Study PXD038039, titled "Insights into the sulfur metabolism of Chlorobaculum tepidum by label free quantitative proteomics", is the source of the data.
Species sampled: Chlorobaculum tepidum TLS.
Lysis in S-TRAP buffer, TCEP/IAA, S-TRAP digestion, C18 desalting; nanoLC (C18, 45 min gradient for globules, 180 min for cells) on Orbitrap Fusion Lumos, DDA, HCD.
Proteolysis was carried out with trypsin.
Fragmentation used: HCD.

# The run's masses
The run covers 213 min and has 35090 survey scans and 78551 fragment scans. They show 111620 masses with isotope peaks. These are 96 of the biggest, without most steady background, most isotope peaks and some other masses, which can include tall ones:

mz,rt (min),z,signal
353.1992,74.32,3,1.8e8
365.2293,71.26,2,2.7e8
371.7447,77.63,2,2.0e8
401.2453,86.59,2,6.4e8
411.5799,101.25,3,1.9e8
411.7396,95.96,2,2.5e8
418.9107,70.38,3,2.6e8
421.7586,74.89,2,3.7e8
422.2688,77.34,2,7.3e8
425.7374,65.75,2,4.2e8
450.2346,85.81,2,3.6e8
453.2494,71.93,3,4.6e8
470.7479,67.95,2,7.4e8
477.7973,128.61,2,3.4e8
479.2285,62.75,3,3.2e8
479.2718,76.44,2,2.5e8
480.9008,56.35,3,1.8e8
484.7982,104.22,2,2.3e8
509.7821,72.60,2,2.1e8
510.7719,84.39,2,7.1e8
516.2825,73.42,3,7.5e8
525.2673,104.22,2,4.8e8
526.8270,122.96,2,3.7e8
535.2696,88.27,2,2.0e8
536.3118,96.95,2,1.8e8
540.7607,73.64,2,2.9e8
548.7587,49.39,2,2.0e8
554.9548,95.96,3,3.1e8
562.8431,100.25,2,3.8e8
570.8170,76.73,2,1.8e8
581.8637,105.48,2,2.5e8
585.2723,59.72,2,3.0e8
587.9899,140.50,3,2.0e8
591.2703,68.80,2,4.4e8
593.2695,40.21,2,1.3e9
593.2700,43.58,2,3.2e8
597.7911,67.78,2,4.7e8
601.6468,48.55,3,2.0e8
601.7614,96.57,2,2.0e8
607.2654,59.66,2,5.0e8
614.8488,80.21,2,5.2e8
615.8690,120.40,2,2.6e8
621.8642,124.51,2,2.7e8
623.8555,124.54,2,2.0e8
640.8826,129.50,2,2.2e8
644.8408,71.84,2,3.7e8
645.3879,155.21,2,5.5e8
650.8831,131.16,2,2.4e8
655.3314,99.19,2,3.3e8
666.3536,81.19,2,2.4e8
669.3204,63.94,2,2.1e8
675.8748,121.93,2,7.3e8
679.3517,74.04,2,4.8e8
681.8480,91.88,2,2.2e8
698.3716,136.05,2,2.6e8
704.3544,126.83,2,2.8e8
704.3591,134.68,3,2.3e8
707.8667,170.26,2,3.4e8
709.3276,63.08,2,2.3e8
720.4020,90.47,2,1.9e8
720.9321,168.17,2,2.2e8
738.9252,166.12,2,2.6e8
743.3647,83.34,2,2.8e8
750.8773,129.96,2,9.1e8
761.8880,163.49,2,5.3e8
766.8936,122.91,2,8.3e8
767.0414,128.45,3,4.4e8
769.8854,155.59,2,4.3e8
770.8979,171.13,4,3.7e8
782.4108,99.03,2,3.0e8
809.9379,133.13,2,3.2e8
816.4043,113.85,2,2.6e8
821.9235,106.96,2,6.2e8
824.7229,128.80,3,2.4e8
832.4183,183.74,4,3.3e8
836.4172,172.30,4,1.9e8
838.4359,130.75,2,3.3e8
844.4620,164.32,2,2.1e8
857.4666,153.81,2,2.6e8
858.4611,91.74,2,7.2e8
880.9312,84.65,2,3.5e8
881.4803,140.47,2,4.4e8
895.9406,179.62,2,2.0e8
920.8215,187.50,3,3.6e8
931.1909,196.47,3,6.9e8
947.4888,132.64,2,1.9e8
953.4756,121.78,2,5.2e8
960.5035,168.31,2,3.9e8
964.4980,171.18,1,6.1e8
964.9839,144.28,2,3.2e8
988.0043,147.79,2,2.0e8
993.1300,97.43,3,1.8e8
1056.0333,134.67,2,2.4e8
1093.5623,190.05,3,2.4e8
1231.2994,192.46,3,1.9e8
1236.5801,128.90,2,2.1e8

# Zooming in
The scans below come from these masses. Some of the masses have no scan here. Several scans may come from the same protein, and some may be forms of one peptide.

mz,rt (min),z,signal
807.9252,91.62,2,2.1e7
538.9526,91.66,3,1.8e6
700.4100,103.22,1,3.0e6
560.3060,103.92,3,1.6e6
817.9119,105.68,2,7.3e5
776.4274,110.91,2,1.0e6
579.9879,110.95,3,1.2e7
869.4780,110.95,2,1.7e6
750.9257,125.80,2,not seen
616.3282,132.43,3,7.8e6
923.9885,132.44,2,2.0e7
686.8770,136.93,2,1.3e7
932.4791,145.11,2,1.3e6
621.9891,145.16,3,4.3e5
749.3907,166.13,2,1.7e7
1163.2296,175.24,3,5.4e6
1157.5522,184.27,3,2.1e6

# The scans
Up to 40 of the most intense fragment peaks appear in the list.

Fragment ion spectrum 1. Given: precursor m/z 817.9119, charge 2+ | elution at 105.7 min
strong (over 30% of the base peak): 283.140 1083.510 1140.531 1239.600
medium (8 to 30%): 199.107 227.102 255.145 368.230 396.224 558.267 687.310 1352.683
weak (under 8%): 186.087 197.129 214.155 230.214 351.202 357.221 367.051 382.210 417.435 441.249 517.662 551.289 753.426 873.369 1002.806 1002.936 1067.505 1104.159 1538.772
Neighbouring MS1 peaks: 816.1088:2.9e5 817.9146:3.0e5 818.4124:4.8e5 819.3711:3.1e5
Top candidate: PGQIVGPIADEGYYR
Assignment confidence: 99%
What each peak is:
- int. GQ, 186.087
- a3, 255.145
- b3, 283.140
- a4, 368.230
- b4, 396.224
- y4, 558.267
- y5, 687.310
- y7, 873.369
- y9, 1083.510
- y10, 1140.531
- y11, 1239.600
- y12, 1352.683

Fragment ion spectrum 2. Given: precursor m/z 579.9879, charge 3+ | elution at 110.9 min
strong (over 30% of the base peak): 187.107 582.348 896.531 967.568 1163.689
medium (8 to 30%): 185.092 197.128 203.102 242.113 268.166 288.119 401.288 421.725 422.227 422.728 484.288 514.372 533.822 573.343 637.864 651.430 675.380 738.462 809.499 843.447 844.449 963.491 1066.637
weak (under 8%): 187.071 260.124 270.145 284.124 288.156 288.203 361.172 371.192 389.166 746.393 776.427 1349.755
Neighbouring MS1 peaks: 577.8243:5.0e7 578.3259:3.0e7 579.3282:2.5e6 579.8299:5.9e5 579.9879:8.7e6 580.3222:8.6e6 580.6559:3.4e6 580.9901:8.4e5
Top candidate: SVTTGEPVASASHILIR
Assignment confidence: 99%
What each peak is:
- int. TT-H2O, 185.092
- int. GE, 187.071
- b2, 187.107
- int. PV, 197.128
- int. TT, 203.102
- int. TTG-H2O, 242.113
- int. TTG, 260.124
- int. PVA, 268.166
- b3-H2O, 270.145
- int. GEP, 284.124
- int. TGE, 288.119
- b3, 288.156
- y2, 288.203
- b4-H2O, 371.192
- int. TTGE, 389.166
- y3, 401.288
- y9++, 484.288
- y4, 514.372
- y10++, 533.822
- y11-H2O++, 573.343
- y11++, 582.348
- y12-H2O++, 637.864
- y5, 651.430
- y13++, 675.380
- y6, 738.462
- y15++, 776.427
- y7, 809.499
- y8, 896.531
- y9, 967.568
- y10, 1066.637
- y11, 1163.689
- y13, 1349.755

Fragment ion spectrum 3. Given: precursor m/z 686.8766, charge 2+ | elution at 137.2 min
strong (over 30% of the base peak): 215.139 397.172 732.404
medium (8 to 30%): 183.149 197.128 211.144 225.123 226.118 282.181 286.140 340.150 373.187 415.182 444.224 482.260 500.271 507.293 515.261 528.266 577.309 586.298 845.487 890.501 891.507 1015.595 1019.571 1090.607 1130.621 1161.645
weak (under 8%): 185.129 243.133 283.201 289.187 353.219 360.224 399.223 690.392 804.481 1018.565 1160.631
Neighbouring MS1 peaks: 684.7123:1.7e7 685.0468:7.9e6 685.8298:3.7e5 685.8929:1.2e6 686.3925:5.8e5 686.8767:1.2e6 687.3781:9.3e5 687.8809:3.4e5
Top candidate: EIDGLIPQFAAAK
Assignment confidence: 99%
What each peak is:
- int. IP-CO, 183.149
- int. IP, 211.144
- a2, 215.139
- b2-H2O, 225.123
- int. PQ, 226.118
- b2, 243.133
- int. IDG, 286.140
- y3, 289.187
- b3-H2O, 340.150
- y4, 360.224
- int. PQF, 373.187
- b4-H2O, 397.172
- int. IDGL, 399.223
- b4, 415.182
- int. PQFA, 444.224
- a5, 500.271
- y5, 507.293
- int. PQFAA, 515.261
- b5, 528.266
- int. PQFAAA, 586.298
- y7, 732.404
- y8, 845.487
- y10, 1015.595
- y11, 1130.621

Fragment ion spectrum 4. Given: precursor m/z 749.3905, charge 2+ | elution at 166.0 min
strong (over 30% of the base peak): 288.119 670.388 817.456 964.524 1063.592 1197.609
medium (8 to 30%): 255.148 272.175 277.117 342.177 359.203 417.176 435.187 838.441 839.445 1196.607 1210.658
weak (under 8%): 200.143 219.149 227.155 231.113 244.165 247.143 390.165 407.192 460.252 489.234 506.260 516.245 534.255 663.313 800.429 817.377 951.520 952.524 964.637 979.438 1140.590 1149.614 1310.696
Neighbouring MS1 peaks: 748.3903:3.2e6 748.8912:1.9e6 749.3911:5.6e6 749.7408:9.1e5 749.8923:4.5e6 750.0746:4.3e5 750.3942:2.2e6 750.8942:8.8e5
Top candidate: SAEFVFFPLTPSR
Assignment confidence: 99%
What each peak is:
- int. FV-CO, 219.149
- int. FV, 247.143
- int. EF, 277.117
- b3, 288.119
- y3-NH3, 342.177
- y3, 359.203
- a4, 407.192
- b4-H2O, 417.176
- b4, 435.187
- y4, 460.252
- a5, 506.260
- b5-H2O, 516.245
- b5, 534.255
- b6-H2O, 663.313
- y6, 670.388
- y7-NH3, 800.429
- y7, 817.456
- y8, 964.524
- y9, 1063.592
- y10, 1210.658

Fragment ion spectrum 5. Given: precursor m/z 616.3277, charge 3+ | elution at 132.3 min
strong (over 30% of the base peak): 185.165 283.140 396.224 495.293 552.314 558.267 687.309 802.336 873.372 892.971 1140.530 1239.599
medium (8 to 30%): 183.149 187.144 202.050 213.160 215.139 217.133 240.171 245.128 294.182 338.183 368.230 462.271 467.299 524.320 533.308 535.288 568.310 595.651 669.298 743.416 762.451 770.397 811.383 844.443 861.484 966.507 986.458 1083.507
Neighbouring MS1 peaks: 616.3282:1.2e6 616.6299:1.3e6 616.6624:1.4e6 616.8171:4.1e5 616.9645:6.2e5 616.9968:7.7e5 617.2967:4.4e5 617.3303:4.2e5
Compared with scan 1, this peptide measures about 212.15 Da heavier. The peaks in common include scan 1's y4, y5, y7, y9, y10 and y11. Shifted by that mass: that scan's b3 to 495.293 (b5 here).
Top candidate: LVPGQIVGPIADEGYYR
Assignment confidence: 99%
What each peak is:
- a2, 185.165
- b2, 213.160
- int. PGQ, 283.140
- y2, 338.183
- int. PGQI, 396.224
- a5, 467.299
- b5, 495.293
- int. PGQIVG, 552.314
- y4, 558.267
- y5-H2O, 669.298
- y5, 687.309
- y6, 802.336
- y7, 873.372
- y8, 986.458
- y9, 1083.507
- y10, 1140.530
- y11, 1239.599

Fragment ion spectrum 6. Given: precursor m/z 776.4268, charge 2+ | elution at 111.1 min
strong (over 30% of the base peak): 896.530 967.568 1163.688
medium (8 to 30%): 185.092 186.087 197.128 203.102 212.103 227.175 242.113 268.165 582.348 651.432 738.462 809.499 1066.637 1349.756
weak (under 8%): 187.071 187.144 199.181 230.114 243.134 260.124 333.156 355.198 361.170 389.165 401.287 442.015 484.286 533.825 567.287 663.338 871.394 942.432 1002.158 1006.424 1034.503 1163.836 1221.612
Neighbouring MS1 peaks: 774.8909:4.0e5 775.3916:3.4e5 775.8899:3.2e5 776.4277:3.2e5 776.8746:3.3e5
Relative to scan 2, the neutral mass is about 186.10 Da lighter. Recurring here: that scan's y8, y9, y9++, y10, y10++, y11, y11++ and y13.
Top candidate: TTGEPVASASHILIR
Assignment confidence: 99%
What each peak is:
- b2-H2O, 185.092
- int. GE, 187.071
- int. PV, 197.128
- int. IL-CO, 199.181
- b2, 203.102
- int. ASA-H2O, 212.103
- int. IL, 227.175
- int. ASA, 230.114
- b3-H2O, 242.113
- b3, 260.124
- int. PVA, 268.165
- int. PVAS, 355.198
- a4, 361.170
- b4, 389.165
- y3, 401.287
- y9++, 484.286
- y10++, 533.825
- y11++, 582.348
- y5, 651.432
- y6, 738.462
- y7, 809.499
- y8, 896.530
- y9, 967.568
- y10, 1066.637
- y11, 1163.688
- y13, 1349.756

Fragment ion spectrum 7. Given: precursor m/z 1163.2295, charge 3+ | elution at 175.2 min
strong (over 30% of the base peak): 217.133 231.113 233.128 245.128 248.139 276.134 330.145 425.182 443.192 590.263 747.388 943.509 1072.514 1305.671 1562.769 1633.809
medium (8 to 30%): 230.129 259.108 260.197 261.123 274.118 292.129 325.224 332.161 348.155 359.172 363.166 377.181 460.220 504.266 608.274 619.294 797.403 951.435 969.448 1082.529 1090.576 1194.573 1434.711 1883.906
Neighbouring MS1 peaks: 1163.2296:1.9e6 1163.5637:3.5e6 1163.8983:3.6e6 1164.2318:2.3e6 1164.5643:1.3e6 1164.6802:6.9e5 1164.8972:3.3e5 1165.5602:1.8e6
Top candidate: QFTTFAGSFIPFPYSYAGAETNFPVKDDEIK
Assignment confidence: 99%
What each peak is:
- int. PF-CO, 217.133
- int. PY-CO, 233.128
- int. PF, 245.128
- a2, 248.139
- b2-NH3, 259.108
- y2, 260.197
- int. PY, 261.123
- int. GSF-H2O, 274.118
- b2, 276.134
- int. GSF, 292.129
- int. PVK, 325.224
- int. PYS-H2O, 330.145
- int. PYS, 348.155
- b3-H2O, 359.172
- int. TNF, 363.166
- b3, 377.181
- b4-H2O, 460.220
- y4, 504.266
- b5-NH3, 608.274
- y5, 619.294
- y6, 747.388
- y8, 943.509
- b9-H2O, 969.448
- y19++, 1072.514
- b10-H2O, 1082.529
- y9, 1090.576
- y21++, 1194.573
- y11, 1305.671
- y12, 1434.711
- y14, 1562.769
- y15, 1633.809
- y17, 1883.906

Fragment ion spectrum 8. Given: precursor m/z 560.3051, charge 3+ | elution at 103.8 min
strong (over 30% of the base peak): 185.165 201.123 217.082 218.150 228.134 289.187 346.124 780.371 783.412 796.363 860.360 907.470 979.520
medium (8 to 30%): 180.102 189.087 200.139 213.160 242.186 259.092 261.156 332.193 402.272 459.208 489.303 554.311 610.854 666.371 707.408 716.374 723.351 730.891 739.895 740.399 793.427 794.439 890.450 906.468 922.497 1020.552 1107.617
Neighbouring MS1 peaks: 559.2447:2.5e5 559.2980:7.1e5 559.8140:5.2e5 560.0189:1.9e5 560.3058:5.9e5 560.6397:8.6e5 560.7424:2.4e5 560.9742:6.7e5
Top candidate: ISEELKGGASFASLAAK
Assignment confidence: 99%
What each peak is:
- int. SE-CO, 189.087
- y2-H2O, 200.139
- b2, 201.123
- int. SE, 217.082
- y2, 218.150
- int. LK, 242.186
- int. EE, 259.092
- y3, 289.187
- int. SEE, 346.124
- y4, 402.272
- b4, 459.208
- y5, 489.303
- y12++, 554.311
- y13++, 610.854
- y14-H2O++, 666.371
- y7, 707.408
- y15-H2O++, 730.891
- y15++, 739.895
- y15++ M+1, 740.399
- y16++, 783.412
- y8, 794.439
- y10, 922.497
- y11, 979.520
- y12, 1107.617

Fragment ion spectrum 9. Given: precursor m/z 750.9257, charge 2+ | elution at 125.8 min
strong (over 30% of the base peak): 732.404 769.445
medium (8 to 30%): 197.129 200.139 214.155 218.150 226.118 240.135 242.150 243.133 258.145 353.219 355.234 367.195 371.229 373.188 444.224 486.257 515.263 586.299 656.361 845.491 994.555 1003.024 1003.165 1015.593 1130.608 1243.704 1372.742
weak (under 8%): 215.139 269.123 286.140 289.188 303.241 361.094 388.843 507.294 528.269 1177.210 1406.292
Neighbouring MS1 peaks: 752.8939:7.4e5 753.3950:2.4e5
Compared with scan 3, this peptide measures about 128.10 Da heavier. Shared peaks include that scan's y3, y5, y7, y8 and y10. Shifted by that mass: scan 3's b2 to 371.229 (b3 here), b5 to 656.361 (b6 here).
Top candidate: KEIDGLIPQFAAAK
Assignment confidence: 99%
What each peak is:
- y2-H2O, 200.139
- int. EI-CO, 215.139
- y2, 218.150
- int. PQ, 226.118
- b2-H2O, 240.135
- int. EI, 243.133
- b2, 258.145
- int. IDG, 286.140
- y3, 289.188
- b3-H2O, 353.219
- b3, 371.229
- int. PQF, 373.188
- int. PQFA, 444.224
- b4, 486.257
- y5, 507.294
- int. PQFAA, 515.263
- int. PQFAAA, 586.299
- b6, 656.361
- y7, 732.404
- b7, 769.445
- y8, 845.491
- b9, 994.555
- y10, 1015.593
- y12, 1243.704
- y13, 1372.742

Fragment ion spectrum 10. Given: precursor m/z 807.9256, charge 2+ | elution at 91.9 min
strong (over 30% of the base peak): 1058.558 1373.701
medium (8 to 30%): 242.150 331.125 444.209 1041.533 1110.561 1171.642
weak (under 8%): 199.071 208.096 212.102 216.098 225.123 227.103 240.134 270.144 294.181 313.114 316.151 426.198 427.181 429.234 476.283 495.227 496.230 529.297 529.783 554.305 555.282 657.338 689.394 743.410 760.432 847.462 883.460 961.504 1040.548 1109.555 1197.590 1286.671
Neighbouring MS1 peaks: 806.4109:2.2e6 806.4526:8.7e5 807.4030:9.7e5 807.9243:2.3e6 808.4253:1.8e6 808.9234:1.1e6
Top candidate: IQSDLPNSANVTLSR
Assignment confidence: 99%
What each peak is:
- int. PN, 212.102
- int. QS, 216.098
- b2-NH3, 225.123
- b2, 242.150
- int. QSD-H2O, 313.114
- int. SDL, 316.151
- int. QSD, 331.125
- b4-H2O, 426.198
- b4-NH3, 427.181
- b4, 444.209
- y4, 476.283
- y10++, 529.783
- y6, 689.394
- y7-NH3, 743.410
- y7, 760.432
- y8, 847.462
- y9, 961.504
- y10-H2O, 1040.548
- y10-NH3, 1041.533
- y10, 1058.558
- y11, 1171.642
- y12, 1286.671
- y13, 1373.701

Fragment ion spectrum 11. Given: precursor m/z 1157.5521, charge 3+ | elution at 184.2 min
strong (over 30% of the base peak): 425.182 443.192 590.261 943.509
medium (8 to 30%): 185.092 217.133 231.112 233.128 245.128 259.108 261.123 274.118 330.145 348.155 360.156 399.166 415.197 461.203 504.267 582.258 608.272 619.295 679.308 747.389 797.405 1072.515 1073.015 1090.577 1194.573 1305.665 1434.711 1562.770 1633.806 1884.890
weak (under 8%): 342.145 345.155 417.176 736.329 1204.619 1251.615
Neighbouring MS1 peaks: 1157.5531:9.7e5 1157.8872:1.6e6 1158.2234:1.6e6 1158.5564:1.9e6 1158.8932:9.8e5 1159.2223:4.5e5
Against scan 7, the neutral mass is about 17.03 Da lighter. Recurring here: scan 7's y8, y9, y11, y12, y14, y15, y19++ and y21++. Shifted by that mass: that scan's b2 to 259.108, b3 to 360.156.
Top candidate: [-17.0265]-QFTTFAGSFIPFPYSYAGAETNFPVKDDEIK
Assignment confidence: 99%
What each peak is:
- int. PF-CO, 217.133
- a2, 231.112
- int. PY-CO, 233.128
- int. PF, 245.128
- b2, 259.108
- int. PY, 261.123
- int. PYS-H2O, 330.145
- b3-H2O, 342.145
- int. PYS, 348.155
- b3, 360.156
- b4-H2O, 443.192
- b4, 461.203
- y4, 504.267
- int. PYSYA, 582.258
- b5-H2O, 590.261
- b5, 608.272
- y5, 619.295
- b6, 679.308
- b7, 736.329
- y6, 747.389
- y8, 943.509
- y19++, 1072.515
- y19++ M+1, 1073.015
- y9, 1090.577
- y21++, 1194.573
- y10, 1204.619
- y11, 1305.665
- y12, 1434.711
- y14, 1562.770
- y15, 1633.806

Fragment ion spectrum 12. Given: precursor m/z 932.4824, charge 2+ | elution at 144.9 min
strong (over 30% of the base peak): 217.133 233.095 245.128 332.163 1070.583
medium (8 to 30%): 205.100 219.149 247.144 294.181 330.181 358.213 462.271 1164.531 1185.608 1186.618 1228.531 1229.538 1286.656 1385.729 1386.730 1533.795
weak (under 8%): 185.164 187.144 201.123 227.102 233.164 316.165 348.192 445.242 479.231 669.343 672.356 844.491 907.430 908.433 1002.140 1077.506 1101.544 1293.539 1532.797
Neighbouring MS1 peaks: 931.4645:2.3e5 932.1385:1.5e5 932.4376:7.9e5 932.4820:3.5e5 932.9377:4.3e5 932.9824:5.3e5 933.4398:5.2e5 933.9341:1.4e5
Top candidate: TMVFVTDPELTEVVQR
Assignment confidence: 90%
What each peak is:
- int. VT, 201.123
- a2, 205.100
- int. VF-CO, 219.149
- int. PE, 227.102
- b2, 233.095
- int. VF, 247.144
- int. FVT-H2O, 330.181
- b3, 332.163
- int. FVT, 348.192
- b4, 479.231
- int. PELTEV, 669.343
- y7, 844.491
- y9, 1070.583
- y10, 1185.608
- y10 M+1, 1186.618
- y11, 1286.656
- y12, 1385.729
- y12 M+1, 1386.730
- y13, 1532.797
- y13 M+1, 1533.795

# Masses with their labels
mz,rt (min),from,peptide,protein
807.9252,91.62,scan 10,IQSDLPNSANVTLSR,"Peptidyl-prolyl cis-trans isomerase, PpiC-type (Q8KFW7)"
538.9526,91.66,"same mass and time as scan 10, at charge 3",IQSDLPNSANVTLSR,"Peptidyl-prolyl cis-trans isomerase, PpiC-type (Q8KFW7)"
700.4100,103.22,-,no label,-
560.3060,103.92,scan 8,ISEELKGGASFASLAAK,"Peptidyl-prolyl cis-trans isomerase, PpiC-type (Q8KFW7)"
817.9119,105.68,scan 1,PGQIVGPIADEGYYR,"Peptidyl-prolyl cis-trans isomerase, PpiC-type (Q8KFW7)"
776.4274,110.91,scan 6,TTGEPVASASHILIR,"Peptidyl-prolyl cis-trans isomerase, PpiC-type (Q8KFW7)"
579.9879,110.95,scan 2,SVTTGEPVASASHILIR,"Peptidyl-prolyl cis-trans isomerase, PpiC-type (Q8KFW7)"
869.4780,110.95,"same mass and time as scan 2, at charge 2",SVTTGEPVASASHILIR,"Peptidyl-prolyl cis-trans isomerase, PpiC-type (Q8KFW7)"
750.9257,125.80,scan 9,KEIDGLIPQFAAAK,"Peptidyl-prolyl cis-trans isomerase, PpiC-type (Q8KFW7)"
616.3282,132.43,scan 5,LVPGQIVGPIADEGYYR,"Peptidyl-prolyl cis-trans isomerase, PpiC-type (Q8KFW7)"
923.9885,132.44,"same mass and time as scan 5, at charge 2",LVPGQIVGPIADEGYYR,"Peptidyl-prolyl cis-trans isomerase, PpiC-type (Q8KFW7)"
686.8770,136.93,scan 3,EIDGLIPQFAAAK,"Peptidyl-prolyl cis-trans isomerase, PpiC-type (Q8KFW7)"
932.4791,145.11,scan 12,TMVFVTDPELTEVVQR,"Peptidyl-prolyl cis-trans isomerase, PpiC-type (Q8KFW7)"
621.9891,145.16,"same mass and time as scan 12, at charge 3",TMVFVTDPELTEVVQR,"Peptidyl-prolyl cis-trans isomerase, PpiC-type (Q8KFW7)"
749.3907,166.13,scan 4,SAEFVFFPLTPSR,"Peptidyl-prolyl cis-trans isomerase, PpiC-type (Q8KFW7)"
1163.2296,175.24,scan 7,QFTTFAGSFIPFPYSYAGAETNFPVKDDEIK,"Peptidyl-prolyl cis-trans isomerase, PpiC-type (Q8KFW7)"
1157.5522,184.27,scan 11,[-17.0265]-QFTTFAGSFIPFPYSYAGAETNFPVKDDEIK,"Peptidyl-prolyl cis-trans isomerase, PpiC-type (Q8KFW7)"

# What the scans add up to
- Scans 1, 2, 3, 4, 5, 6, 7, 8, 9, 10, 11 and 12: 11 peptides of Peptidyl-prolyl cis-trans isomerase, PpiC-type (CT0203, Q8KFW7). These scans cover residues 181-227, 244-256, 264-277, 285-299, 316-332, 338-354 and 373-389 of its 700 residues.